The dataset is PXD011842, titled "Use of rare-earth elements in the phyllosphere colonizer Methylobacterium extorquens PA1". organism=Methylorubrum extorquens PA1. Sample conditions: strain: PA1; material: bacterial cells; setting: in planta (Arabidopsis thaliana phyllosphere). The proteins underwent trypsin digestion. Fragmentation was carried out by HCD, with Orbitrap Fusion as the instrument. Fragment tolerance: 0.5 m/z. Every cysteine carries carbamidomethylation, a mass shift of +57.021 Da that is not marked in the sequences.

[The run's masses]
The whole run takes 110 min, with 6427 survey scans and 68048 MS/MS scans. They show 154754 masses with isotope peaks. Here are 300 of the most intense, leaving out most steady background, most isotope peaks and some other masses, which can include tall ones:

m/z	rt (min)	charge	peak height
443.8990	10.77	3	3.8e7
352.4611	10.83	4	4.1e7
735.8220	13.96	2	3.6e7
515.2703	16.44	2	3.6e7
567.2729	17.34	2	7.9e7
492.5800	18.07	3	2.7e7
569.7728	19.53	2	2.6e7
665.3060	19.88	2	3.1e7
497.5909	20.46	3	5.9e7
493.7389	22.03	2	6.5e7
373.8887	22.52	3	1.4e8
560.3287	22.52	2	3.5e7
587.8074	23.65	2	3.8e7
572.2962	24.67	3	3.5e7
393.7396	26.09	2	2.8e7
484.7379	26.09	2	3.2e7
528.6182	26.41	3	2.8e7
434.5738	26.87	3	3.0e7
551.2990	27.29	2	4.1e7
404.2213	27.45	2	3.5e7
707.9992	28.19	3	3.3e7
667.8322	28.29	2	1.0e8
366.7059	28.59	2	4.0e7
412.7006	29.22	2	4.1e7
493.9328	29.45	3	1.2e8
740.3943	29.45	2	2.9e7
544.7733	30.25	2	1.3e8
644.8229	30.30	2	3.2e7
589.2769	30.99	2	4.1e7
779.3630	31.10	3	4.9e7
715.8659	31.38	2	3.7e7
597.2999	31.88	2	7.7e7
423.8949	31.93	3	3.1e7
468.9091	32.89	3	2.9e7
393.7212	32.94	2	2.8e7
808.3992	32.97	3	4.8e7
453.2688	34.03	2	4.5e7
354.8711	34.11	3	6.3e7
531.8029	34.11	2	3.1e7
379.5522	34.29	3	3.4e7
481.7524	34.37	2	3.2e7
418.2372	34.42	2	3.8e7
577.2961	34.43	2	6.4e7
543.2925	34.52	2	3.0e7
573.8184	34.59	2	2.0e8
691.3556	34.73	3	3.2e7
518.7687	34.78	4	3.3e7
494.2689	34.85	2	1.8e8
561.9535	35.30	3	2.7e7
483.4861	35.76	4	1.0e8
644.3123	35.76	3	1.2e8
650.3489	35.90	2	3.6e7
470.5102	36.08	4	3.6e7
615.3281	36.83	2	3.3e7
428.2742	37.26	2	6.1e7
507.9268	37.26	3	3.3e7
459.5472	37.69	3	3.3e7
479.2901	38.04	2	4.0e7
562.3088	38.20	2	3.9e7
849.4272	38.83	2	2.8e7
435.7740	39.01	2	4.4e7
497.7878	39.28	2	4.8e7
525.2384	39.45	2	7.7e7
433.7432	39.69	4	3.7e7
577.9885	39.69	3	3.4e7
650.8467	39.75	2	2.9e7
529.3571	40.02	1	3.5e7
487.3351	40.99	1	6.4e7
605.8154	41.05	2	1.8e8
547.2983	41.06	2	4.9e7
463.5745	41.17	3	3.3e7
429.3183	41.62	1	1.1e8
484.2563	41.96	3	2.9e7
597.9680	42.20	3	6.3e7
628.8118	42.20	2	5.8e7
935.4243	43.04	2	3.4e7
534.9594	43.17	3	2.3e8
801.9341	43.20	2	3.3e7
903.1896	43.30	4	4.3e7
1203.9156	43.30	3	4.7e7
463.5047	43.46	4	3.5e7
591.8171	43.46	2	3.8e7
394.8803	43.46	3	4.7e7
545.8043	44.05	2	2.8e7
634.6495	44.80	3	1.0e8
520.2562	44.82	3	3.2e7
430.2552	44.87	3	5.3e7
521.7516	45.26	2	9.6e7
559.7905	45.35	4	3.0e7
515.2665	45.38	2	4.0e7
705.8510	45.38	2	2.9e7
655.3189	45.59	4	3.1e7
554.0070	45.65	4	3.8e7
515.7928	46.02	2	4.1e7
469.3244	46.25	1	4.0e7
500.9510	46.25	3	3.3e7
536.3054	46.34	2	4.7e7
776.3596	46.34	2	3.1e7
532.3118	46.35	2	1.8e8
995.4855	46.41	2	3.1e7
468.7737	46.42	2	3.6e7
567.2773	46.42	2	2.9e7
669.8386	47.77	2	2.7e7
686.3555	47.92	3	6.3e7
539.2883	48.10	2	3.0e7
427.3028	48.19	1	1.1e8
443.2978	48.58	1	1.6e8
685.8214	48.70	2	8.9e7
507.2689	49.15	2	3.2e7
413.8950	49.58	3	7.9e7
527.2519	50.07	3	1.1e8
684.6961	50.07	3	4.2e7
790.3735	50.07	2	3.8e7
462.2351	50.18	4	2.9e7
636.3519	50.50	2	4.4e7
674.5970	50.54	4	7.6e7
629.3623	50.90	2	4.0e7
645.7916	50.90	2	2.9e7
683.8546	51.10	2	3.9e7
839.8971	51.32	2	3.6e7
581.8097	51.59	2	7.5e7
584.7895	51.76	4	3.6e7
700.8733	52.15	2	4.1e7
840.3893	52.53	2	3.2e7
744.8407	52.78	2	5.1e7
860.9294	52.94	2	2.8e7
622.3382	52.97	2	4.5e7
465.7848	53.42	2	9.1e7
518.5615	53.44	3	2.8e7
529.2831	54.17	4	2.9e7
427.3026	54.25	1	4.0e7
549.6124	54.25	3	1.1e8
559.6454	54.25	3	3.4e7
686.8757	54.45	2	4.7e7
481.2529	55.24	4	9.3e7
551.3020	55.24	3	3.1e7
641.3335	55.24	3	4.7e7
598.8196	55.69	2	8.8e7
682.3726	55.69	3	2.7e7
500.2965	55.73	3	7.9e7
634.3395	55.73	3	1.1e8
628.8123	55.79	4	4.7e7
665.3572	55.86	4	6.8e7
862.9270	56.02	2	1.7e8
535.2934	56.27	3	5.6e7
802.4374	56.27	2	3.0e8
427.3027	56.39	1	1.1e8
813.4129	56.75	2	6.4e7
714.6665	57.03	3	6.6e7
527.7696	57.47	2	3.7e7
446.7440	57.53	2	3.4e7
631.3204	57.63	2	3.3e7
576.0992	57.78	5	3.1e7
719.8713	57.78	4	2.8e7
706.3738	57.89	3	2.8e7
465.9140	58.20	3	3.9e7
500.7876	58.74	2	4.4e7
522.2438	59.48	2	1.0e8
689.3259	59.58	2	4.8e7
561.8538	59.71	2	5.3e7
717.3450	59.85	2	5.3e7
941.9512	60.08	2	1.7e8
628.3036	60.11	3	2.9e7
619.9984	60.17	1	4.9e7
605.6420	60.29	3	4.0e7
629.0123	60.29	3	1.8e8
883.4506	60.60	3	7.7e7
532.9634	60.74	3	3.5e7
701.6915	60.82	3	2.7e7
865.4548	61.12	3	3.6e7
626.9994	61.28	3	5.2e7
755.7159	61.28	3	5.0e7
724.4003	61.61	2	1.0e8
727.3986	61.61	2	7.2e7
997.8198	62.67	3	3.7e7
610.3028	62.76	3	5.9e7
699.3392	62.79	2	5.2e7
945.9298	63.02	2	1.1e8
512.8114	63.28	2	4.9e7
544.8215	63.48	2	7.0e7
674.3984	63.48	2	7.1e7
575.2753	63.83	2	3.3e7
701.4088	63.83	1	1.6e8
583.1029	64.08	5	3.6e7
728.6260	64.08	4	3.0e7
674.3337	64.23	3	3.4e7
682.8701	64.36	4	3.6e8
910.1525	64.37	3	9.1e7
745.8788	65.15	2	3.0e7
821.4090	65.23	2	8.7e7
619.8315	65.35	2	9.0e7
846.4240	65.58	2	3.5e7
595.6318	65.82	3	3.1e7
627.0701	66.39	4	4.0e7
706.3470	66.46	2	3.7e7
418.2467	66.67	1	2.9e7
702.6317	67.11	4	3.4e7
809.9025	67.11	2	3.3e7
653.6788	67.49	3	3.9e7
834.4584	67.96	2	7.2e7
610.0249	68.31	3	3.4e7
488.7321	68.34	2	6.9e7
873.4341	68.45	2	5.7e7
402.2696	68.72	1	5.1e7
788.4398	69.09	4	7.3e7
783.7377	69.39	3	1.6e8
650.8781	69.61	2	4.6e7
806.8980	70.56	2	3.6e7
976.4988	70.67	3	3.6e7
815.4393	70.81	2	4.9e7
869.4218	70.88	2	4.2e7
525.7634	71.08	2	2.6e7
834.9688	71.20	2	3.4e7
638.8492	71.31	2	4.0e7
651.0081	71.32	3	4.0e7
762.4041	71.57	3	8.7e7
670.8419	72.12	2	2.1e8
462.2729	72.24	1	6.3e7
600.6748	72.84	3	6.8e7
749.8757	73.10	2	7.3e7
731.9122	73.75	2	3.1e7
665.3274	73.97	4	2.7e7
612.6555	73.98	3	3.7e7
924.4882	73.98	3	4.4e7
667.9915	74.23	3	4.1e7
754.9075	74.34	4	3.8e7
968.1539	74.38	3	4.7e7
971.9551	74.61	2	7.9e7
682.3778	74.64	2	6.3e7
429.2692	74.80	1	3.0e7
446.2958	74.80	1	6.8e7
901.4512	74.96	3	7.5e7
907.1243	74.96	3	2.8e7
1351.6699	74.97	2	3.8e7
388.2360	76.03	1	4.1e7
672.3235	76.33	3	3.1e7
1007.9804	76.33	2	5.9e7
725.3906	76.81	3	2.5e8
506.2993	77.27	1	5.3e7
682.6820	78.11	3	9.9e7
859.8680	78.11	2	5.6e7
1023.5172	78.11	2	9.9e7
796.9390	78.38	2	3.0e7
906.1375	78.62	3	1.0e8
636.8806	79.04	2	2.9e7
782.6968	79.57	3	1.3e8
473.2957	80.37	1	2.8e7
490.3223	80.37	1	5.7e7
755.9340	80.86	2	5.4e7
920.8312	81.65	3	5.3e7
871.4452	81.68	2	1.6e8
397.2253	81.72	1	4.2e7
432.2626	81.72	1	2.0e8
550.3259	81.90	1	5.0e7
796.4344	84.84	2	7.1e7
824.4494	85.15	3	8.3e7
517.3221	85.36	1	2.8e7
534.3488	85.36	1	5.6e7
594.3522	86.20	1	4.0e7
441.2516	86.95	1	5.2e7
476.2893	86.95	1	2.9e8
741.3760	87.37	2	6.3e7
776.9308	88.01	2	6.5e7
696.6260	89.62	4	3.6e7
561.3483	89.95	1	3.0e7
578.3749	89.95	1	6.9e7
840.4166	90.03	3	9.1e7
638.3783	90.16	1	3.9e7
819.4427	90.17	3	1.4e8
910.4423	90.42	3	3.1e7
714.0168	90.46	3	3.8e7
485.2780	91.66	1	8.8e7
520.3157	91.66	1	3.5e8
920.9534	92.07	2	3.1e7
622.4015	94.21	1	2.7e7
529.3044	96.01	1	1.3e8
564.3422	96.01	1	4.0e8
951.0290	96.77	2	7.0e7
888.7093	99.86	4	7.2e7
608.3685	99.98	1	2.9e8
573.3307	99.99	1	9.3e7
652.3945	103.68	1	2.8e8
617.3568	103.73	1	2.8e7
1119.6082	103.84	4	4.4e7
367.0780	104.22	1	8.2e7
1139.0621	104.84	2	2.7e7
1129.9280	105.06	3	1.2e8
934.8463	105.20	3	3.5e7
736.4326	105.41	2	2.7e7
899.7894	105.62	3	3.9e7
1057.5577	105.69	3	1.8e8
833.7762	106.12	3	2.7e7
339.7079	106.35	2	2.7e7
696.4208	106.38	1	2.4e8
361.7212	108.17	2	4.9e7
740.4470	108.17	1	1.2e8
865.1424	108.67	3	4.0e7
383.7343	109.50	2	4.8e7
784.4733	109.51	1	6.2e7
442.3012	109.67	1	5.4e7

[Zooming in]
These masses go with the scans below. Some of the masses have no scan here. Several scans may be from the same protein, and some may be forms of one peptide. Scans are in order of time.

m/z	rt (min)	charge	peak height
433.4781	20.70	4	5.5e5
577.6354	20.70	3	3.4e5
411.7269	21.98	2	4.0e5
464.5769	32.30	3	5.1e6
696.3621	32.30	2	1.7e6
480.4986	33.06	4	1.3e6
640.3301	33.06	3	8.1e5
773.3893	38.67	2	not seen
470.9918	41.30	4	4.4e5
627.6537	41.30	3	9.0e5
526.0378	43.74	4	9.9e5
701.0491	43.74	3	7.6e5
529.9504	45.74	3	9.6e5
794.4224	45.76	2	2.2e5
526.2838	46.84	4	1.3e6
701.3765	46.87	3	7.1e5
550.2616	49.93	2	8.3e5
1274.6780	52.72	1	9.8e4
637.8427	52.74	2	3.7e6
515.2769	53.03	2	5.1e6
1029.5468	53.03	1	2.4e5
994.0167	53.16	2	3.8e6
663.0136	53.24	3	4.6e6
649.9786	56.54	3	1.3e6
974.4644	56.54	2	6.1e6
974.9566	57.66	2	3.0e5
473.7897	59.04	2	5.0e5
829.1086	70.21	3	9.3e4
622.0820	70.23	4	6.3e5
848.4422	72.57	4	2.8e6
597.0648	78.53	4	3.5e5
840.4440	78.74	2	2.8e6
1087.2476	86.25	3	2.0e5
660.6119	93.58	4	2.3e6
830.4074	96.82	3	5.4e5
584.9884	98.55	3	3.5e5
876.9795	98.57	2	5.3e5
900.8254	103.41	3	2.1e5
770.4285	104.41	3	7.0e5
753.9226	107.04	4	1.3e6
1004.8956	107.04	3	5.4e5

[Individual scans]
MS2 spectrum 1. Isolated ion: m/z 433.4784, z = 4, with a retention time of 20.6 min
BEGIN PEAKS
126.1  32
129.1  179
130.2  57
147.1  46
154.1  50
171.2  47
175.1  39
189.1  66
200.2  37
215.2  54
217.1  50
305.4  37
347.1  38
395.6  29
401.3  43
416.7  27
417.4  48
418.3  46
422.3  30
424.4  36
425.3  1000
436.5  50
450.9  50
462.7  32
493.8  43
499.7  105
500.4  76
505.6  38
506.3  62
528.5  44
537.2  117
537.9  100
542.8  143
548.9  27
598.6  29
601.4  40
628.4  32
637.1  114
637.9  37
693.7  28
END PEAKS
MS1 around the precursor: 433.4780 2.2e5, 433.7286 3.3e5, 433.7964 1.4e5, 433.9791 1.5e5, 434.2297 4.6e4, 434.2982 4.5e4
Fragment ions:
147.1 y1
493.8 y9 2+
537.2 y10 2+
637.1 y12 2+
425.3 y12 3+
217.1 b2
129.1 y1-H2O
542.8 y15-H2O 3+
Putative peptide: SEEIAKSDRPELASAK
Match probability: 99%
Source protein: Electron transfer flavoprotein subunit alpha (Mchl_1823, B7KV15, Methylorubrum extorquens)

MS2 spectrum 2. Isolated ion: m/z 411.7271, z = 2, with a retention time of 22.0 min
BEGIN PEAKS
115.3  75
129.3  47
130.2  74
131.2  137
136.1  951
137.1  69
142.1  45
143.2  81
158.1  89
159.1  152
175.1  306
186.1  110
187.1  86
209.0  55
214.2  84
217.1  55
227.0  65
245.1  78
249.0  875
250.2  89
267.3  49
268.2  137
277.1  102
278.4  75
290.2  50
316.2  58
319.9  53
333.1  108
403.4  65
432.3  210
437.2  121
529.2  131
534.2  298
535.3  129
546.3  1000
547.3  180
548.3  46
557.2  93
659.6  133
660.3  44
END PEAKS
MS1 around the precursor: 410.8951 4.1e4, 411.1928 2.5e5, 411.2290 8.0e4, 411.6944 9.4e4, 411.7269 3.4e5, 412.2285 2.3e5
Fragment ions:
175.1 y1
333.1 y3
432.3 y4
546.3 y5
277.1 b2
158.1 y1-NH3
245.1 y2-NH3
316.2 y3-NH3
529.2 y5-NH3
249.0 a2
547.3 y5 iso1
Putative peptide: YINVASR
Match probability: 85%
Not ruled out: other (15%)
Source protein: PTS fructose transporter subunit IIA (BK022_20445, A0A1S1P2A8, Methylorubrum extorquens)

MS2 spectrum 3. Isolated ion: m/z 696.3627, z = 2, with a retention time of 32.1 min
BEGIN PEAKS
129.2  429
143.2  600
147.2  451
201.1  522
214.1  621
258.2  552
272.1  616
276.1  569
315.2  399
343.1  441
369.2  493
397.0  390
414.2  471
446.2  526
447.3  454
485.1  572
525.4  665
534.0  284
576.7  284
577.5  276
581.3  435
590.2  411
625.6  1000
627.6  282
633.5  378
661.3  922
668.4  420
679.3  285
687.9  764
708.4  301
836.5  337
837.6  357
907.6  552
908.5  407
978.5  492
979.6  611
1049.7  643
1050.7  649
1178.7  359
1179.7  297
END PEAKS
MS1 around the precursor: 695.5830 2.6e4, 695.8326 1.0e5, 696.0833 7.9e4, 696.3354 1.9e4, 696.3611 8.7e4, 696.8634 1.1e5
Fragment ions:
147.2 y1
276.1 y2
446.2 y4
708.4 y6
836.5 y7
907.6 y8
978.5 y9
1049.7 y10
525.4 y10 2+
1178.7 y11
625.6 y12 2+
661.3 y13 2+
143.2 b2
214.1 b3
343.1 b4
414.2 b5
485.1 b6
315.2 a4
908.5 y8 iso1
1179.7 y11 iso1
Putative peptide: AAAEAAAKFDGIEK
Match probability: 99%
Source protein: Electron transfer flavoprotein subunit alpha (Mchl_1823, B7KV15, Methylorubrum extorquens)

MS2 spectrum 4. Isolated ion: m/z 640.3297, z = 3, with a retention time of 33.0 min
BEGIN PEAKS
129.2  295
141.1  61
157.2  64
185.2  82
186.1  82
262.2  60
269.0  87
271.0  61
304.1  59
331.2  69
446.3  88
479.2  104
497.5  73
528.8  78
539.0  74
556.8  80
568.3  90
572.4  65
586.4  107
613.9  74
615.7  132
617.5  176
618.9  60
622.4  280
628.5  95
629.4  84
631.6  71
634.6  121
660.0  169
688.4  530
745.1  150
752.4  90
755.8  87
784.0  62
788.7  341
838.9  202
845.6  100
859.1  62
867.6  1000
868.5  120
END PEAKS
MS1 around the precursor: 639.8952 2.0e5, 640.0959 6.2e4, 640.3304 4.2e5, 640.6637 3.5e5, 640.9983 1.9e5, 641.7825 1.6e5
Fragment ions:
331.2 y2
446.3 y3
586.4 y11 2+
660.0 y12 2+
688.4 y13 2+
745.1 y14 2+
788.7 y15 2+
838.9 y16 2+
867.6 y17 2+
186.1 b2
631.6 b14 2+
157.2 y1-H2O
622.4 b14-H2O 2+
634.6 parent-H2O 3+
Putative peptide: GKGTSIGFGASVQAPDDRR
Match probability: 99%
Source protein: ATP-dependent Clp protease ATP-binding subunit ClpX (clpX, A9W5F6, Methylorubrum extorquens)

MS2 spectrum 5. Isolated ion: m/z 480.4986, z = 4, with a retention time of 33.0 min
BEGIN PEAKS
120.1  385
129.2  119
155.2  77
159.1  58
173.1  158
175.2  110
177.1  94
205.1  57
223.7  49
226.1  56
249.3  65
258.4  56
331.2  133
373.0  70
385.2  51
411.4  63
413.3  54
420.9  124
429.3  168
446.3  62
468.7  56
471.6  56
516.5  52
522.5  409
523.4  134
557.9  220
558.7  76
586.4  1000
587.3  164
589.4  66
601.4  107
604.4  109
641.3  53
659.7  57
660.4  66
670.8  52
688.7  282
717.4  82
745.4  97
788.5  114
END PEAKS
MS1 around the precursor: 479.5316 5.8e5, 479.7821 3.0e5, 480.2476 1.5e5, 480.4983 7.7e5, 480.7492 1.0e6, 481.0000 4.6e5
The same neutral mass as scan 4, at another charge and at about the same time. The peaks in common include scan 4's y2, y3, y11 2+, y13 2+, y14 2+ and y15 2+.
Fragment ions:
175.2 y1
331.2 y2
446.3 y3
223.7 y3 2+
522.5 y9 2+
557.9 y10 2+
586.4 y11 2+
688.7 y13 2+
745.4 y14 2+
788.5 y15 2+
601.4 b7
641.3 y5-NH3
226.1 b3-NH3
413.3 b5-H2O
429.3 y7 2+ or y3-NH3
120.1 immonium F
Putative peptide: GKGTSIGFGASVQAPDDRR
Match probability: 99%
Source protein: ATP-dependent Clp protease ATP-binding subunit ClpX (clpX, A9W5F6, Methylorubrum extorquens)

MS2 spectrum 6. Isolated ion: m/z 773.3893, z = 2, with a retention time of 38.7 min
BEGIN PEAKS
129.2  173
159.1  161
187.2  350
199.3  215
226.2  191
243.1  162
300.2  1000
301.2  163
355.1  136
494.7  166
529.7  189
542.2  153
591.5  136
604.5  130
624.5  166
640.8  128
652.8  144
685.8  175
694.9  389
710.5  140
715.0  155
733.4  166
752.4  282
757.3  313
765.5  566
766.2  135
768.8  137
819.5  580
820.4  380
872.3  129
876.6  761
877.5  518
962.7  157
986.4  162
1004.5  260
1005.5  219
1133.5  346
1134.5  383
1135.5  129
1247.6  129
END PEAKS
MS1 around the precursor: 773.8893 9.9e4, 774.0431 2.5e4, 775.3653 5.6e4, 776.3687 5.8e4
Fragment ions:
819.5 y8
876.6 y9
1004.5 y10
1133.5 y11
187.2 b2
300.2 b3
542.2 b5
986.4 y10-H2O
710.5 b7-NH3
159.1 a2
820.4 y8 iso1
877.5 y9 iso1
Putative peptide: SVLIEQGPGGTTCAR
Match probability: 90%
Source protein: FAD-dependent pyridine nucleotide-disulphide oxidoreductase (Mchl_4448, B7KNA7, Methylorubrum extorquens)

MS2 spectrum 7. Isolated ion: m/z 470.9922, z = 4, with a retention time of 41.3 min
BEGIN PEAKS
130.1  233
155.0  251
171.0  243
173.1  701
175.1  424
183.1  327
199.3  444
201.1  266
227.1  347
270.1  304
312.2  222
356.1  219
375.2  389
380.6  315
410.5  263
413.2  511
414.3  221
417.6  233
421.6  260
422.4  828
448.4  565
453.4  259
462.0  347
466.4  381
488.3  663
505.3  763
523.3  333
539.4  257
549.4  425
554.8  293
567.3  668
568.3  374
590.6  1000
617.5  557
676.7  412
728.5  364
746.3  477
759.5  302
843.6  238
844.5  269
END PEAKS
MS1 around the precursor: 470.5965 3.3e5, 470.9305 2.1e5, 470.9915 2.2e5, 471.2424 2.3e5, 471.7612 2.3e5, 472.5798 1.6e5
Fragment ions:
759.5 y7
505.3 y9 2+
554.8 y10 2+
590.6 y11 2+
676.7 y13 2+
201.1 b2
130.1 y1-NH3
413.2 y4-H2O
312.2 b3-H2O
173.1 a2
Putative peptide: EAESLGDAVLHAQEAGRK
Match probability: 90%
Source protein: PTS fructose transporter subunit IIA (BK022_20445, A0A1S1P2A8, Methylorubrum extorquens)

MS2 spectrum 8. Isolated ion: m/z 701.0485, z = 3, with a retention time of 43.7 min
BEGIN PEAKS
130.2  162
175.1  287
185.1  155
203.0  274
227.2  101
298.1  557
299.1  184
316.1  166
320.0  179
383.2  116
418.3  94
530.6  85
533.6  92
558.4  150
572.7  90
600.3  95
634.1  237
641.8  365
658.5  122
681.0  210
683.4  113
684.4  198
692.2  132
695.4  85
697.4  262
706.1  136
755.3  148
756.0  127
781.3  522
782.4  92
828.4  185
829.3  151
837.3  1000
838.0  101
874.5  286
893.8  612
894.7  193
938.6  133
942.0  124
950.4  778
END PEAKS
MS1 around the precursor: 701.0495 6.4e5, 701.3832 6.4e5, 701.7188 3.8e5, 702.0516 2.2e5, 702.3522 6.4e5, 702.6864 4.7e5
Fragment ions:
418.3 y4
572.7 y11 2+
641.8 y12 2+
706.1 y13 2+
755.3 y14 2+
837.3 y15 2+
893.8 y16 2+
950.4 y17 2+
634.1 y17 3+
203.0 b2
316.1 b3
600.3 b11 2+
185.1 b2-H2O
298.1 b3-H2O
175.1 a2
695.4 parent-H2O 3+
Putative peptide: TTLLYVEHANGQIKDGTLK
Match probability: 99%
Source protein: Electron transfer flavoprotein subunit alpha (Mchl_1823, B7KV15, Methylorubrum extorquens)

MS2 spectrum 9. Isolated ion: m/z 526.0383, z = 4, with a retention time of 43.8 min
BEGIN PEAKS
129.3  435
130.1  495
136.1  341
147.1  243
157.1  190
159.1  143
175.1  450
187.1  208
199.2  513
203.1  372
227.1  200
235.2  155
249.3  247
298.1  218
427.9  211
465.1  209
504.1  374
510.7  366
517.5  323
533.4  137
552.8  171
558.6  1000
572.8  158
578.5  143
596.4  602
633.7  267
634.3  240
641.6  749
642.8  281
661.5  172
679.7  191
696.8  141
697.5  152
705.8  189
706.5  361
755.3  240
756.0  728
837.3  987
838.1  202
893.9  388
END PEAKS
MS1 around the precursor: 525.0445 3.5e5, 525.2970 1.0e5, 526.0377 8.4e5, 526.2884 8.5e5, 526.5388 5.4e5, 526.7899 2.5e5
The same neutral mass as scan 8, at another charge and at about the same time. Shared peaks include that scan's b2, y11 2+, y12 2+, y13 2+, y14 2+, y15 2+ and y16 2+.
Fragment ions:
147.1 y1
533.4 y5
661.5 y6
572.8 y11 2+
641.6 y12 2+
427.9 y12 3+
705.8 y13 2+
755.3 y14 2+
504.1 y14 3+
837.3 y15 2+
558.6 y15 3+
893.9 y16 2+
596.4 y16 3+
203.1 b2
696.8 y13-H2O 2+
298.1 b3-H2O
175.1 a2
136.1 immonium Y
Putative peptide: TTLLYVEHANGQIKDGTLK
Match probability: 99%
Source protein: Electron transfer flavoprotein subunit alpha (Mchl_1823, B7KV15, Methylorubrum extorquens)

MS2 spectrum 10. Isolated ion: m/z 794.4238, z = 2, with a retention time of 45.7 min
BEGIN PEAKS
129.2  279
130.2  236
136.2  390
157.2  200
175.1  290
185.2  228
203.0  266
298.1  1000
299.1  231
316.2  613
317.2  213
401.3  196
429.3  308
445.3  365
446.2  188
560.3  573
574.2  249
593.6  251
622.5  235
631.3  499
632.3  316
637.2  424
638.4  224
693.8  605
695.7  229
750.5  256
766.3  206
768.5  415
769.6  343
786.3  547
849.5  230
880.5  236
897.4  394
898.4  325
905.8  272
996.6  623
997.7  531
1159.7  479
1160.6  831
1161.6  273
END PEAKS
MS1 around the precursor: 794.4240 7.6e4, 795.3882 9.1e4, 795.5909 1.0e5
Against scan 8, the neutral mass is about 513.29 Da lighter. The peaks in common include scan 8's b2 and b3. Moved by the same mass, divided by the ion's charge: scan 8's y16 2+ to 637.2 (y11 2+ here), y17 2+ to 693.8 (y12 2+ here).
Fragment ions:
445.3 y4
560.3 y5
631.3 y6
768.5 y7
897.4 y8
996.6 y9
1159.7 y10
637.2 y11 2+
693.8 y12 2+
203.0 b2
316.2 b3
429.3 b4
129.2 y1-H2O
185.2 b2-H2O
298.1 b3-H2O
574.2 b5-H2O
175.1 a2
401.3 a4
136.2 immonium Y
Putative peptide: TTLLYVEHAN[Deamidated]GQIK
Match probability: 90%
Source protein: Electron transfer flavoprotein subunit alpha (Mchl_1823, B7KV15, Methylorubrum extorquens)

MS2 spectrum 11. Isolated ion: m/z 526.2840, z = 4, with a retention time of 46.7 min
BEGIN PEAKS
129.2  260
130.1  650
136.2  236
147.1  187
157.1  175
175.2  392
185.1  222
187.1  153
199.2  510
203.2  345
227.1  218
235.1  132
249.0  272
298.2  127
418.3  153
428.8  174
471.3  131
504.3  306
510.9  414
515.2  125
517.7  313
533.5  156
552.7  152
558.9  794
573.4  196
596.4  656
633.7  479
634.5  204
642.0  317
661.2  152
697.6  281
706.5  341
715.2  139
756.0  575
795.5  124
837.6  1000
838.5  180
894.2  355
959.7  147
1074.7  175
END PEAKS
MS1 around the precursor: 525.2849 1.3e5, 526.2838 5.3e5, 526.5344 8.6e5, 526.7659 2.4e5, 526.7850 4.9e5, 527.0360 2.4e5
Compared with scan 9, this peptide measures about 0.98 Da heavier. Shared peaks include that scan's y5, y6, y12 2+, y14 3+, y15 2+, y15 3+, y16 2+ and y16 3+.
Fragment ions:
147.1 y1
418.3 y4
533.5 y5
661.2 y6
959.7 y9
1074.7 y10
573.4 y11 2+
642.0 y12 2+
706.5 y13 2+
756.0 y14 2+
504.3 y14 3+
837.6 y15 2+
558.9 y15 3+
894.2 y16 2+
596.4 y16 3+
203.2 b2
129.2 y1-H2O
697.6 y13-H2O 2+
185.1 b2-H2O
298.2 b3-H2O
175.2 a2
471.3 y9-H2O 2+ or y13 3+
515.2 b9 2+ or y5-H2O
136.2 immonium Y
Putative peptide: TTLLYVEHAN[Deamidated]GQIKDGTLK
Match probability: 90%
Source protein: Electron transfer flavoprotein subunit alpha (Mchl_1823, B7KV15, Methylorubrum extorquens)

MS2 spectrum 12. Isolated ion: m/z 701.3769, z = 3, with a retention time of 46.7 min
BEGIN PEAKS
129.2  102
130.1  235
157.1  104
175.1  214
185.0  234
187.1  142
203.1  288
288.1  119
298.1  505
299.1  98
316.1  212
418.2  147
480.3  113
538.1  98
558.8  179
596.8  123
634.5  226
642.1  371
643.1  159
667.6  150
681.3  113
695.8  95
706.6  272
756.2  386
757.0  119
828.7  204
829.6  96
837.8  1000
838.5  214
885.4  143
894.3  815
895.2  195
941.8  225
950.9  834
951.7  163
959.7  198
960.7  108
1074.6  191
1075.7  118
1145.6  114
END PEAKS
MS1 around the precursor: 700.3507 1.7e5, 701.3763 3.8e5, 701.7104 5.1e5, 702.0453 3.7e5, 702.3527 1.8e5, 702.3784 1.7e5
The same neutral mass as scan 11, in a different charge state and at about the same time. The peaks in common include that scan's y9, y10, y12 2+, y13 2+, y14 2+, y15 2+, y15 3+ and y16 2+.
Fragment ions:
418.2 y4
959.7 y9
480.3 y9 2+
1074.6 y10
538.1 y10 2+
1145.6 y11
642.1 y12 2+
706.6 y13 2+
756.2 y14 2+
837.8 y15 2+
558.8 y15 3+
894.3 y16 2+
950.9 y17 2+
667.6 y18 3+
203.1 b2
316.1 b3
129.2 y1-H2O
130.1 y1-NH3
185.0 b2-H2O
298.1 b3-H2O
175.1 a2
960.7 y9 iso1
1075.7 y10 iso1
Putative peptide: TTLLYVEHAN[Deamidated]GQIKDGTLK
Match probability: 98%
Source protein: Electron transfer flavoprotein subunit alpha (Mchl_1823, B7KV15, Methylorubrum extorquens)

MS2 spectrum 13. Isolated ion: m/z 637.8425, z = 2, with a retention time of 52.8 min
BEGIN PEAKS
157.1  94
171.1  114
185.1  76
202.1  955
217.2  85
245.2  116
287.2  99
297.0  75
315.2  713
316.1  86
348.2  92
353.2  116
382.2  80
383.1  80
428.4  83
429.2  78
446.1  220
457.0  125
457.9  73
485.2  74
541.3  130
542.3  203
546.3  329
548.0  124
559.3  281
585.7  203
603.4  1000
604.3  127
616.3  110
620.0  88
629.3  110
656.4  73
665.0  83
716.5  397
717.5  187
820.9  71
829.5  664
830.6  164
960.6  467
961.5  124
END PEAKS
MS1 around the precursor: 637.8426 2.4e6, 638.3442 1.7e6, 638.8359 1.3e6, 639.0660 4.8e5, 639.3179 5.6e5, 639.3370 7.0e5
Fragment ions:
348.2 y4
546.3 y6
603.4 y7
716.5 y8
829.5 y9
960.6 y10
202.1 b2
315.2 b3
559.3 b5
185.1 b2-NH3
428.4 b4-H2O
541.3 b5-H2O
542.3 b5-NH3
287.2 a3
604.3 y7 iso1
717.5 y8 iso1
830.6 y9 iso1
961.5 y10 iso1
Putative peptide: SNIMLIGPTGSGK
Match probability: 99%
Source protein: ATP-dependent Clp protease ATP-binding subunit ClpX (clpX, A9W5F6, Methylorubrum extorquens)

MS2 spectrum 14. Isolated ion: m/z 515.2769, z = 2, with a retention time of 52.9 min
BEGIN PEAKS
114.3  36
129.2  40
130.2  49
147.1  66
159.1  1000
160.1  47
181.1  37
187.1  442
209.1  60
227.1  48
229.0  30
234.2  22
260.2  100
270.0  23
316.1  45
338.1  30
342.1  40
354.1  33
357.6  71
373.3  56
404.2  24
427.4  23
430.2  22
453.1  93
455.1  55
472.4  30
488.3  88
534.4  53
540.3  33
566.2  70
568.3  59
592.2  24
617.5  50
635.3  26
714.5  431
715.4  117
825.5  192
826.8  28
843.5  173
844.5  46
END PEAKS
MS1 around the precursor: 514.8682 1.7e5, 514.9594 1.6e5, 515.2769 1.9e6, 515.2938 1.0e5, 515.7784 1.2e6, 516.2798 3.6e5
Fragment ions:
147.1 y1
260.2 y2
373.3 y3
488.3 y4
617.5 y5
714.5 y6
843.5 y7
187.1 b2
316.1 b3
129.2 y1-H2O
825.5 y7-H2O
159.1 a2
715.4 y6 iso1
844.5 y7 iso1
Putative peptide: SVEPEDLLK
Match probability: 99%
Source protein: ATP-dependent Clp protease ATP-binding subunit ClpX (clpX, A9W5F6, Methylorubrum extorquens)

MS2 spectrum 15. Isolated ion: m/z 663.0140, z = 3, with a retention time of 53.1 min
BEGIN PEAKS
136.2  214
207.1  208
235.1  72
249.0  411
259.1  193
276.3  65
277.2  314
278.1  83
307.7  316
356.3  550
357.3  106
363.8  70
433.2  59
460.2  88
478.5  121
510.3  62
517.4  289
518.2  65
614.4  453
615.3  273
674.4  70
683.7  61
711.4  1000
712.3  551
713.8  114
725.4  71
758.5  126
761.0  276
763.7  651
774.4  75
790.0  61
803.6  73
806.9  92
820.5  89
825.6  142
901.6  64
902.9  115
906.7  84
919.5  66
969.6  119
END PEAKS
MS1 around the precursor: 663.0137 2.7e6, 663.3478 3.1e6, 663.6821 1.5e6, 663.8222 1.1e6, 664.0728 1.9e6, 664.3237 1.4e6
Fragment ions:
276.3 y2
517.4 y5
614.4 y6
307.7 y6 2+
711.4 y7
356.3 y7 2+
825.6 y8
969.6 y10
277.2 b2
820.5 b7
919.5 b8
674.4 b6-H2O
803.6 b7-NH3
901.6 b8-H2O
136.2 immonium Y
712.3 y7 iso1
Putative peptide: YLLSNTQVVGSNPPPGSTR
Match probability: 99%
Source protein: Hint domain-containing protein (KEC54_23580, A0AAX3WEF3, Methylorubrum extorquens)

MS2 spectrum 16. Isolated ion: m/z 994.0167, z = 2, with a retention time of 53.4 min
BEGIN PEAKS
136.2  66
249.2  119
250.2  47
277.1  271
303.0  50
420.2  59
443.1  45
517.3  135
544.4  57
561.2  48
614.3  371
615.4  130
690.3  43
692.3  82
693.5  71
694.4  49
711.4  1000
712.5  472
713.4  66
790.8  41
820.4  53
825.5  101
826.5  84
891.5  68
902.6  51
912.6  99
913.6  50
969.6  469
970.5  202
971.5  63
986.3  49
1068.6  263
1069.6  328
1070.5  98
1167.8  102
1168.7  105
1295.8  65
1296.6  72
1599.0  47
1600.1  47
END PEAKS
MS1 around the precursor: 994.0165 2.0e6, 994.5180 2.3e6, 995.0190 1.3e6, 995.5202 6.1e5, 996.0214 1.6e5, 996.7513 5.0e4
Same neutral mass as scan 15, in a different charge state and at about the same time. Recurring here: that scan's b2, b7, y5, y6, y7, y8 and y10.
Fragment ions:
420.2 y4
517.3 y5
614.3 y6
711.4 y7
825.5 y8
912.6 y9
969.6 y10
1068.6 y11
1167.8 y12
1295.8 y13
277.1 b2
692.3 b6
820.4 b7
693.5 y7-H2O
902.6 b8-NH3
249.2 a2
891.5 a8
615.4 y6 iso1
712.5 y7 iso1
913.6 y9 iso1
970.5 y10 iso1
Putative peptide: YLLSNTQVVGSNPPPGSTR
Match probability: 99%
Source protein: Hint domain-containing protein (KEC54_23580, A0AAX3WEF3, Methylorubrum extorquens)

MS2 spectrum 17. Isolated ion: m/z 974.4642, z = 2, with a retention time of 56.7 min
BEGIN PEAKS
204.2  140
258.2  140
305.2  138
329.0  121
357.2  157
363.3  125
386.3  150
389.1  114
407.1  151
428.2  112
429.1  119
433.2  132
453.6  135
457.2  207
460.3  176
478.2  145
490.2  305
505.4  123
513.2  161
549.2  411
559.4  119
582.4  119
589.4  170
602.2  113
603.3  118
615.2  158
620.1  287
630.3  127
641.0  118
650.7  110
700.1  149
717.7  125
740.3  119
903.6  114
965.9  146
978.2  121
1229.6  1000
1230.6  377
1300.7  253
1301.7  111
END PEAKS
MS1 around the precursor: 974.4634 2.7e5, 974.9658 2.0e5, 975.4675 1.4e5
Fragment ions:
204.2 y2
305.2 y3
433.2 y4
490.2 y5
589.4 y6
903.6 y8
1229.6 y11
1300.7 y12
650.7 y12 2+
357.2 b4
428.2 b5
630.3 b7-H2O
457.2 a6
1230.6 y11 iso1
1301.7 y12 iso1
Putative peptide: AAVDAGYAPNDWQVGQTGK
Match probability: 99%
Source protein: Electron transfer flavoprotein subunit alpha (Mchl_1823, B7KV15, Methylorubrum extorquens)

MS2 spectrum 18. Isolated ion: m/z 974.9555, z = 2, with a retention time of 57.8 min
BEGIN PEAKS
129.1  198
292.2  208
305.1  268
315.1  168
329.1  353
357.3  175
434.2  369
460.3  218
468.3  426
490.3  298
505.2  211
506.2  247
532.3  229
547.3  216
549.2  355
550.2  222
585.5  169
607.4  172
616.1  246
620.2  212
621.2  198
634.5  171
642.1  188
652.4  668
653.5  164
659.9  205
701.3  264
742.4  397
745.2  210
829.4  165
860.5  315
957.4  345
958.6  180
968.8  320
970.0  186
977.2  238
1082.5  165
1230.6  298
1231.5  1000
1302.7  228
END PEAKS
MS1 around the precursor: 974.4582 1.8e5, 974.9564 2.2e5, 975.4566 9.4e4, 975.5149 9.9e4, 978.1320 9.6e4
Fragment ions:
305.1 y3
490.3 y5
1230.6 y11
616.1 y11 2+
357.3 b4
129.1 y1-H2O
701.3 b8-H2O
329.1 a4
620.2 a7
Putative peptide: AAVDAGYAPN[Deamidated]DWQVGQTGK
Match probability: 35%
Not ruled out: AAVDAGYAPNDWQ[Deamidated]VGQTGK (10%); other (55%)
Positional isomers that this scan does not fully resolve.
Source protein: Electron transfer flavoprotein subunit alpha (Mchl_1823, B7KV15, Methylorubrum extorquens), if the peptide is right

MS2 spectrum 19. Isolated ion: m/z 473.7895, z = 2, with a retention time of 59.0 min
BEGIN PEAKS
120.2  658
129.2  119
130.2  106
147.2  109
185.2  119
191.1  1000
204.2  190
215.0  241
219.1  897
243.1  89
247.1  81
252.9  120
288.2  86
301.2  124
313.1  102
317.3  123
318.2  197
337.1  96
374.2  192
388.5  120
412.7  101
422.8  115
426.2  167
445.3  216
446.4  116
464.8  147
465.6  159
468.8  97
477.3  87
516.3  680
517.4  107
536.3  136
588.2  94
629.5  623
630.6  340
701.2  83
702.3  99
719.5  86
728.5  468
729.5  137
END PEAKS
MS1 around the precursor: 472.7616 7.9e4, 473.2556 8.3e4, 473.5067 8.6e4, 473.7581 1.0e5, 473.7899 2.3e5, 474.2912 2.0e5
Fragment ions:
147.2 y1
204.2 y2
317.3 y3
374.2 y4
445.3 y5
516.3 y6
629.5 y7
728.5 y8
219.1 b2
318.2 b3
129.2 y1-H2O
191.1 a2
464.8 parent-H2O 2+
120.2 immonium F
517.4 y6 iso1
630.6 y7 iso1
729.5 y8 iso1
Putative peptide: AFVLAAGLGK
Match probability: 99%
Source protein: Putative Nucleotidyl transferase (TK0001_0900, A0A2N9AJU3, Methylorubrum extorquens)

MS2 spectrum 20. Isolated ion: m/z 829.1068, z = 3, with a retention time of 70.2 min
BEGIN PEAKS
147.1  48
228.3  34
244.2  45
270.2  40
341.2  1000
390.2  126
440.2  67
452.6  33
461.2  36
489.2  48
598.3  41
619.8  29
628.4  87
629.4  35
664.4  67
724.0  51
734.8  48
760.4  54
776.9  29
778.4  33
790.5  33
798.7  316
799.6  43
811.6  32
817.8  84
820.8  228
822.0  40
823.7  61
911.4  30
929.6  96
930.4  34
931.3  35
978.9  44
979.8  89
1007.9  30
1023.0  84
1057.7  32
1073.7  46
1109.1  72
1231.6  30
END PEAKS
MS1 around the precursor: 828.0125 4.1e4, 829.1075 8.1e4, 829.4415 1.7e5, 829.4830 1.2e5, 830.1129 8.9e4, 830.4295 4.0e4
Fragment ions:
798.7 y15 2+
978.9 y18 2+
1023.0 y19 2+
270.2 b3
341.2 b4
628.4 y5 or b7
929.6 y17 2+ or b19 2+
Putative peptide: LGVATSVFDPGDSLGGLRDPDLKR
Match probability: 90%
Source protein: FAD-dependent pyridine nucleotide-disulphide oxidoreductase (Mchl_4448, B7KNA7, Methylorubrum extorquens)

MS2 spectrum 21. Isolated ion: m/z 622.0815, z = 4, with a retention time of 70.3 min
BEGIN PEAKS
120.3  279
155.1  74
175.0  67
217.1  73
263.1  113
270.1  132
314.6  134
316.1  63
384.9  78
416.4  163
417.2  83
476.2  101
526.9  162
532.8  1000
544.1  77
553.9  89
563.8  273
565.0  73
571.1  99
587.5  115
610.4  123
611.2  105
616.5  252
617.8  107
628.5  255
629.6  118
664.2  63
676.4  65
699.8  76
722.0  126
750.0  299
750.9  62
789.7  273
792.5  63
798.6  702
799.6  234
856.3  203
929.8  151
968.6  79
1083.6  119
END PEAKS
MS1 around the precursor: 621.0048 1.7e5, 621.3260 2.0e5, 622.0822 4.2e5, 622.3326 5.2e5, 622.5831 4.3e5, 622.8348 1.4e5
Fragment ions:
175.0 y1
416.4 y3
563.8 y10 2+
664.2 y12 2+
750.0 y14 2+
798.6 y15 2+
532.8 y15 3+
856.3 y16 2+
270.1 b3
789.7 y15-H2O 2+
699.8 b15-H2O 2+
571.1 y16 3+ or b12-H2O 2+
610.4 b7-H2O or y5-H2O
628.5 y5 or b7
929.8 y17 2+ or b19 2+
617.8 parent-H2O 4+
120.3 immonium F
Putative peptide: LGVATSVFDPGDSLGGLRDPDLKR
Match probability: 90%
Source protein: FAD-dependent pyridine nucleotide-disulphide oxidoreductase (Mchl_4448, B7KNA7, Methylorubrum extorquens)

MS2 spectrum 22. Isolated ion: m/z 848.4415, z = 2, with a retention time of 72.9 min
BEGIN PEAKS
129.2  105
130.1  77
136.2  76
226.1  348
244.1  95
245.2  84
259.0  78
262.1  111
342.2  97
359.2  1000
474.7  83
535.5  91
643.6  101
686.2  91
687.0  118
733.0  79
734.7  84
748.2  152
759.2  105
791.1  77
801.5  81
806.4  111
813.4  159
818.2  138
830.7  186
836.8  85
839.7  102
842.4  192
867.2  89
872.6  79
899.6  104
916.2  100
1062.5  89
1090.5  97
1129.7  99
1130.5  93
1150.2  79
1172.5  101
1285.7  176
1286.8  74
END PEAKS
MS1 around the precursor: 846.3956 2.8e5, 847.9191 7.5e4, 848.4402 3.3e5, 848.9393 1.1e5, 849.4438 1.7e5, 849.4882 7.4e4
Fragment ions:
359.2 y3
830.7 y8
342.2 y3-NH3
813.4 y8-NH3
244.1 b3-H2O or y2-H2O
262.1 y2 or b3
839.7 parent-H2O 2+
Putative peptide: M[Oxidation]GGVLHALALTTGVPQD
Match probability: 90%
Source protein: BolA family transcriptional regulator (KEC54_00060, A0A1P8QLZ0, Methylorubrum extorquens)

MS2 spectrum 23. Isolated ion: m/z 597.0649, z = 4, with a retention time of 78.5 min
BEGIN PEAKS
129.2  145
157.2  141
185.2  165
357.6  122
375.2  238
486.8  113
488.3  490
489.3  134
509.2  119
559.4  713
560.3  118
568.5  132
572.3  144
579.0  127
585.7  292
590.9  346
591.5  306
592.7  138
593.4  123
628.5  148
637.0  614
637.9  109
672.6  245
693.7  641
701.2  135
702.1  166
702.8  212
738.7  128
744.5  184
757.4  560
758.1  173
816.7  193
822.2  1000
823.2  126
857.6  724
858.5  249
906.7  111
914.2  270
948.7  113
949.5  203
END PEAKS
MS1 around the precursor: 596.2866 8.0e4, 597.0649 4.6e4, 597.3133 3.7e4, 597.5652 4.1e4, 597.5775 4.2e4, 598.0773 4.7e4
Fragment ions:
375.2 y3
488.3 y4
559.4 y5
672.6 y6
744.5 b6
637.0 b11 2+
693.7 b12 2+
757.4 b13 2+
949.5 b17 2+
157.2 y1-H2O
489.3 y4 iso1
560.3 y5 iso1
Putative peptide: TLEREDRAEGDLQQALAILSR at M+1
Match probability: 60%
Not ruled out: [Carbamyl]-KSDNPSITRDVSGEGVQQALLK (20%); other (20%)
The evidence is split between these peptides.

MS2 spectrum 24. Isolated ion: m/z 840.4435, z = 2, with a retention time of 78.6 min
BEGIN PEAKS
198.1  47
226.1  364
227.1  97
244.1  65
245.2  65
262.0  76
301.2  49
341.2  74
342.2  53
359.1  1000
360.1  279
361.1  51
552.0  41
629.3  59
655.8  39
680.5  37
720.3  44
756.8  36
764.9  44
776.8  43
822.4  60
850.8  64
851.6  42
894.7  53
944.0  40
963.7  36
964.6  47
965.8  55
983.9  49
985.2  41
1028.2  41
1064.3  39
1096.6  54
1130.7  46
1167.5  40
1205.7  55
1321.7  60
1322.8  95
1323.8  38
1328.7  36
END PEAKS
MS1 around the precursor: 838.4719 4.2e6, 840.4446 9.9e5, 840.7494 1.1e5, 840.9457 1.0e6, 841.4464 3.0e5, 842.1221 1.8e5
Fragment ions:
262.0 y2
359.1 y3
963.7 b10
1321.7 b14
244.1 y2-H2O
245.2 y2-NH3
341.2 y3-H2O
822.4 a9
360.1 y3 iso1
Putative peptide: MGGVLHALALTTGVPQD
Match probability: 90%
Source protein: BolA family transcriptional regulator (KEC54_00060, A0A1P8QLZ0, Methylorubrum extorquens)

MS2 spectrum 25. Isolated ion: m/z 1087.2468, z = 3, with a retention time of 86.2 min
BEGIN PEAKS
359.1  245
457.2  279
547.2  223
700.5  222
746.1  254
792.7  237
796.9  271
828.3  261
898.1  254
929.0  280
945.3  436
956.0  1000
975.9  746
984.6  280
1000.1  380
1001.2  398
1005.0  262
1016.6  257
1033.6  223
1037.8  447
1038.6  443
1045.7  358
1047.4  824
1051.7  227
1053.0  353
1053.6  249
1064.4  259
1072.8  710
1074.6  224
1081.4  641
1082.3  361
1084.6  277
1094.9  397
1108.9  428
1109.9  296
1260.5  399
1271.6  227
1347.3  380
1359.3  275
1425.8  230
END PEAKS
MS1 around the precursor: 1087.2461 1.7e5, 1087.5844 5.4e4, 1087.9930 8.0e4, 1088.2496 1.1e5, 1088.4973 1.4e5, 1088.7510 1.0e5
Fragment ions: -
Putative peptide: unidentified

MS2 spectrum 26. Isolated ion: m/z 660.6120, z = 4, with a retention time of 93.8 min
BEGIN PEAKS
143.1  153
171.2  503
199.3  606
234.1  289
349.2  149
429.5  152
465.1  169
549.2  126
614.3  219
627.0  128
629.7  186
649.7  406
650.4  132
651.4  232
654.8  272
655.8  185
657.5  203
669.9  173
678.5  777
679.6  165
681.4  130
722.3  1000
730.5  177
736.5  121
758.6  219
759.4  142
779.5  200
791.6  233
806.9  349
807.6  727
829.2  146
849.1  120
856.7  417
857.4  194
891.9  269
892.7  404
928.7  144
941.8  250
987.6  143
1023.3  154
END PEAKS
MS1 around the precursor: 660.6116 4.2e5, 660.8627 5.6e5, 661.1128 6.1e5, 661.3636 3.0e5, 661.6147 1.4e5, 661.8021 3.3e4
Fragment ions:
234.1 y2
349.2 y3
736.5 y7
614.3 y11 2+
678.5 y13 2+
722.3 y14 2+
806.9 y16 2+
856.7 y17 2+
891.9 y18 2+
941.8 y19 2+
1023.3 y20 2+
199.3 b2
857.4 b8
429.5 b8 2+
928.7 b9
171.2 a2
730.5 a7
758.6 b7 or y22 3+
Putative peptide: VVAPDLYVAVGISGAIQHLAGMKDSK
Match probability: 99%
Source protein: Electron transfer flavoprotein subunit alpha (Mchl_1823, B7KV15, Methylorubrum extorquens)

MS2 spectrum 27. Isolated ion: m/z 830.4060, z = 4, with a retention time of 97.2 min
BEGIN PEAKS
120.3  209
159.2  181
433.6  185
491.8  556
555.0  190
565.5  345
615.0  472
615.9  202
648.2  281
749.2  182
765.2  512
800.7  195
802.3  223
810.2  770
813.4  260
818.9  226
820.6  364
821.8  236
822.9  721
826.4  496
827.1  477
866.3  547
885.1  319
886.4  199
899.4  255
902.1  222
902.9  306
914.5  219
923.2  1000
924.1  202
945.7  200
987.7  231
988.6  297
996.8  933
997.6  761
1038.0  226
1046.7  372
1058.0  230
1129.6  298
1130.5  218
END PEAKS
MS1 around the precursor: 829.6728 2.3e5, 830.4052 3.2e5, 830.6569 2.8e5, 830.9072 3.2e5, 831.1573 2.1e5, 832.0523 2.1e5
Fragment ions:
866.3 y8
433.6 y8 2+
555.0 y10 2+
822.9 y14 2+
923.2 y16 2+
996.8 y17 2+
885.1 b8
491.8 b9 2+
1129.6 b10
565.5 b10 2+
615.0 b11 2+
813.4 y14-H2O 2+
159.2 immonium W
1130.5 b10 iso1
Putative peptide: ALDHFN[Deamidated]GEPFVVFNSDSFWLEGPRPNLGR
Match probability: 75%
Not ruled out: other (25%)
Source protein: Putative Nucleotidyl transferase (TK0001_0900, A0A2N9AJU3, Methylorubrum extorquens), if the peptide is right

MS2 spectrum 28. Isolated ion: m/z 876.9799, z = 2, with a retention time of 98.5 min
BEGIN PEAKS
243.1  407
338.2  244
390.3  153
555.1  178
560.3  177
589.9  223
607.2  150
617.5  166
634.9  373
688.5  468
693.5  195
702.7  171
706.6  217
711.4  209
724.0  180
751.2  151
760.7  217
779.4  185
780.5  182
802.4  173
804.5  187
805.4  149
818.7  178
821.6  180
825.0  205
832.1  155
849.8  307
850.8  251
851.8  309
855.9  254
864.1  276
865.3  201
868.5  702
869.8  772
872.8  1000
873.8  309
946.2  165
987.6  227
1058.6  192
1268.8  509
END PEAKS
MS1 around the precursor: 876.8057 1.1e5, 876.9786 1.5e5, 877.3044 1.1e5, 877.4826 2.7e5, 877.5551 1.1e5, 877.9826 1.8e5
Fragment ions:
390.3 y4
560.3 y6
688.5 y8
872.8 y10
987.6 y11
1058.6 y12
1268.8 y14
634.9 y14 2+
243.1 b2
338.2 b3-H2O
873.8 y10 iso1
Putative peptide: ELIEPLADALGAAVGASR
Match probability: 90%
Source protein: Electron transfer flavoprotein subunit alpha (Mchl_1823, B7KV15, Methylorubrum extorquens)

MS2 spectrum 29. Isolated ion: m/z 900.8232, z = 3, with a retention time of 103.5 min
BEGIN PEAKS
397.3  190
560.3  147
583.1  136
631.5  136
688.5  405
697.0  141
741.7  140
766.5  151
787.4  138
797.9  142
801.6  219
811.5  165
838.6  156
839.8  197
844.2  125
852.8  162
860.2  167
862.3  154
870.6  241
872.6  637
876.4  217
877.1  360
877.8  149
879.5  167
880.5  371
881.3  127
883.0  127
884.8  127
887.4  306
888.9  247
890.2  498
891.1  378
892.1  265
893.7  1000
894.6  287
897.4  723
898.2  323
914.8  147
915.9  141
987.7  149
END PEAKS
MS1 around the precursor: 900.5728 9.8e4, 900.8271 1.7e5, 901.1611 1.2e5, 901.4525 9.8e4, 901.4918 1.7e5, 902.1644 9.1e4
Relative to scan 28, this peptide measures about 947.50 Da heavier. The peaks in common include that scan's y6, y8, y10 and y11.
Fragment ions:
560.3 y6
631.5 y7
688.5 y8
801.6 y9
872.6 y10
987.7 y11
877.1 y18 2+
Putative peptide: SLGSAEKFKELIEPLADALGAAVGASR
Match probability: 90%
Source protein: Electron transfer flavoprotein subunit alpha (Mchl_1823, B7KV15, Methylorubrum extorquens)

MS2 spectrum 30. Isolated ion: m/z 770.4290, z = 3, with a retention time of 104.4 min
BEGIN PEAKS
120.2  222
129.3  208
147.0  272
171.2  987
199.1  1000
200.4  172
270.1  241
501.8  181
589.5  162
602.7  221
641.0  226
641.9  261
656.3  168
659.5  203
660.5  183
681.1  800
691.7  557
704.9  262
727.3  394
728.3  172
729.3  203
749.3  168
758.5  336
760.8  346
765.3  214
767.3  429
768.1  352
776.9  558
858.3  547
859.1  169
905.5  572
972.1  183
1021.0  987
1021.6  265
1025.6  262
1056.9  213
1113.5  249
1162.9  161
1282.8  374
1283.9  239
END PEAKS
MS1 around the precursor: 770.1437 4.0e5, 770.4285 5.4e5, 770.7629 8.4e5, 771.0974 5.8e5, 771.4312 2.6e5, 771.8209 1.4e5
Compared with scan 26, this peptide measures about 330.15 Da lighter. Shared peaks include scan 26's b2. Shifted by that mass, divided by the ion's charge: that scan's y16 2+ to 641.9 (y13 2+ here), y17 2+ to 691.7 (y14 2+ here), y18 2+ to 727.3 (y15 2+ here), y19 2+ to 776.9 (y16 2+ here), y20 2+ to 858.3 (y17 2+ here).
Fragment ions:
147.0 y1
656.3 y6
1025.6 y10
1282.8 y13
641.9 y13 2+
691.7 y14 2+
727.3 y15 2+
776.9 y16 2+
858.3 y17 2+
972.1 y19 2+
1021.0 y20 2+
681.1 y20 3+
199.1 b2
270.1 b3
758.5 b7
171.2 a2
1283.9 y13 iso1
Putative peptide: VVAPDLYVAVGISGAIQHLAGMK
Match probability: 99%
Source protein: Electron transfer flavoprotein subunit alpha (Mchl_1823, B7KV15, Methylorubrum extorquens)

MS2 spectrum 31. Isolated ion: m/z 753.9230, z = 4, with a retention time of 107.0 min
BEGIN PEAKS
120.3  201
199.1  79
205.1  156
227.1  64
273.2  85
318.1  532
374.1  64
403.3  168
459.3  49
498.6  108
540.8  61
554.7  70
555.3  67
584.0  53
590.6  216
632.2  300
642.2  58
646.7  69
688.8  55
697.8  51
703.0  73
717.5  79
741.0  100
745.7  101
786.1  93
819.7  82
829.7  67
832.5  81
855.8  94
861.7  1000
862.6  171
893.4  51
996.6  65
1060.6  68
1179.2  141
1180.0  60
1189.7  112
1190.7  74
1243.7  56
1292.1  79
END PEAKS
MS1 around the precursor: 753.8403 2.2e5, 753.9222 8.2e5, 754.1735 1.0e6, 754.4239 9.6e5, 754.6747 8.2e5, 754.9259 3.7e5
Fragment ions:
459.3 y4
717.5 y6
832.5 y7
1060.6 y9
1189.7 y10
1292.1 y23 2+
861.7 y23 3+
205.1 b2
318.1 b3
403.3 a4
120.3 immonium F
1190.7 y10 iso1
Putative peptide: FGLIPEFVGRLPVLATLEDLDEEALKK
Match probability: 90%
Source protein: ATP-dependent Clp protease ATP-binding subunit ClpX (clpX, A9W5F6, Methylorubrum extorquens)

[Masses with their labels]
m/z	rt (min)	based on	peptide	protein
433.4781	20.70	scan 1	SEEIAKSDRPELASAK	Electron transfer flavoprotein subunit alpha (B7KV15)
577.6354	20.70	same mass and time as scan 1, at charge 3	SEEIAKSDRPELASAK	Electron transfer flavoprotein subunit alpha (B7KV15)
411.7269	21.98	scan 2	YINVASR	PTS fructose transporter subunit IIA (A0A1S1P2A8)
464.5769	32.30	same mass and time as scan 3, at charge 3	AAAEAAAKFDGIEK	Electron transfer flavoprotein subunit alpha (B7KV15)
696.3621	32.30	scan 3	AAAEAAAKFDGIEK	Electron transfer flavoprotein subunit alpha (B7KV15)
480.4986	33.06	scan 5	GKGTSIGFGASVQAPDDRR	clpX
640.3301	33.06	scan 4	GKGTSIGFGASVQAPDDRR	clpX
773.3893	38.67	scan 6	SVLIEQGPGGTTCAR	FAD-dependent pyridine nucleotide-disulphide oxidoreductase (B7KNA7)
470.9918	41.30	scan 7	EAESLGDAVLHAQEAGRK	PTS fructose transporter subunit IIA (A0A1S1P2A8)
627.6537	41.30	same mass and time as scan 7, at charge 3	EAESLGDAVLHAQEAGRK	PTS fructose transporter subunit IIA (A0A1S1P2A8)
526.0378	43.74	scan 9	TTLLYVEHANGQIKDGTLK	Electron transfer flavoprotein subunit alpha (B7KV15)
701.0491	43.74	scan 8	TTLLYVEHANGQIKDGTLK	Electron transfer flavoprotein subunit alpha (B7KV15)
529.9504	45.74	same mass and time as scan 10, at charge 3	TTLLYVEHAN[Deamidated]GQIK	Electron transfer flavoprotein subunit alpha (B7KV15)
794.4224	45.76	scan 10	TTLLYVEHAN[Deamidated]GQIK	Electron transfer flavoprotein subunit alpha (B7KV15)
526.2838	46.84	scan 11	TTLLYVEHAN[Deamidated]GQIKDGTLK	Electron transfer flavoprotein subunit alpha (B7KV15)
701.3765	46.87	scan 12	TTLLYVEHAN[Deamidated]GQIKDGTLK	Electron transfer flavoprotein subunit alpha (B7KV15)
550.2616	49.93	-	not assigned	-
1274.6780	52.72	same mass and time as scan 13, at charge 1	SNIMLIGPTGSGK	clpX
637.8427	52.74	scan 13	SNIMLIGPTGSGK	clpX
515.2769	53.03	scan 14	SVEPEDLLK	clpX
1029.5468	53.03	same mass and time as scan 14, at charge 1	SVEPEDLLK	clpX
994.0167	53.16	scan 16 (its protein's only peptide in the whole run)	YLLSNTQVVGSNPPPGSTR	Hint domain-containing protein (A0AAX3WEF3) (rests on one peptide)
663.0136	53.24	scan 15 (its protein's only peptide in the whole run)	YLLSNTQVVGSNPPPGSTR	Hint domain-containing protein (A0AAX3WEF3) (rests on one peptide)
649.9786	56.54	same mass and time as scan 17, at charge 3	AAVDAGYAPNDWQVGQTGK	Electron transfer flavoprotein subunit alpha (B7KV15)
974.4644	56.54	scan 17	AAVDAGYAPNDWQVGQTGK	Electron transfer flavoprotein subunit alpha (B7KV15)
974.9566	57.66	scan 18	AAVDAGYAPN[Deamidated]DWQVGQTGK (only a guess)	Electron transfer flavoprotein subunit alpha (B7KV15), if the peptide is right
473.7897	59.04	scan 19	AFVLAAGLGK	Putative Nucleotidyl transferase (A0A2N9AJU3)
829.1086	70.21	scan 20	LGVATSVFDPGDSLGGLRDPDLKR	FAD-dependent pyridine nucleotide-disulphide oxidoreductase (B7KNA7)
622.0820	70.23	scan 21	LGVATSVFDPGDSLGGLRDPDLKR	FAD-dependent pyridine nucleotide-disulphide oxidoreductase (B7KNA7)
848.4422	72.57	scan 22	M[Oxidation]GGVLHALALTTGVPQD	BolA family transcriptional regulator (A0A1P8QLZ0)
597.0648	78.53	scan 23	TLEREDRAEGDLQQALAILSR at M+1 (uncertain)	-
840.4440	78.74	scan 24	MGGVLHALALTTGVPQD	BolA family transcriptional regulator (A0A1P8QLZ0)
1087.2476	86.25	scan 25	not assigned	-
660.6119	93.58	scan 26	VVAPDLYVAVGISGAIQHLAGMKDSK	Electron transfer flavoprotein subunit alpha (B7KV15)
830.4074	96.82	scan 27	ALDHFN[Deamidated]GEPFVVFNSDSFWLEGPRPNLGR (uncertain)	Putative Nucleotidyl transferase (A0A2N9AJU3), if the peptide is right
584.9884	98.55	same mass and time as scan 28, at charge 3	ELIEPLADALGAAVGASR	Electron transfer flavoprotein subunit alpha (B7KV15)
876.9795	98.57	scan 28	ELIEPLADALGAAVGASR	Electron transfer flavoprotein subunit alpha (B7KV15)
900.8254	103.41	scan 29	SLGSAEKFKELIEPLADALGAAVGASR	Electron transfer flavoprotein subunit alpha (B7KV15)
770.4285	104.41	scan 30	VVAPDLYVAVGISGAIQHLAGMK	Electron transfer flavoprotein subunit alpha (B7KV15)
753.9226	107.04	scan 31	FGLIPEFVGRLPVLATLEDLDEEALKK	clpX
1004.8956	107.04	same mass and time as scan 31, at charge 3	FGLIPEFVGRLPVLATLEDLDEEALKK	clpX

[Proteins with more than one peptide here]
- Scans 1, 3, 8, 9, 10, 11, 12, 17, 26, 28, 29 and 30: 9 peptides of Electron transfer flavoprotein subunit alpha (Mchl_1823, B7KV15, Methylorubrum extorquens). These scans cover residues 2-20, 43-56, 181-196 and 204-275 of its 317 residues. Scan 18 may belong here too.
- Scans 2 and 7: 2 peptides of PTS fructose transporter subunit IIA (BK022_20445, A0A1S1P2A8, Methylorubrum extorquens). These scans cover residues 104-128 of its 133 residues.
- Scans 4, 5, 13, 14 and 31: 4 peptides of ATP-dependent Clp protease ATP-binding subunit ClpX (clpX, A9W5F6, Methylorubrum extorquens). These scans cover residues 112-124, 261-279 and 286-321 of its 423 residues.
- Scans 6, 20 and 21: 2 peptides of FAD-dependent pyridine nucleotide-disulphide oxidoreductase (Mchl_4448, B7KNA7, Methylorubrum extorquens). These scans cover residues 31-45 and 193-216 of its 460 residues.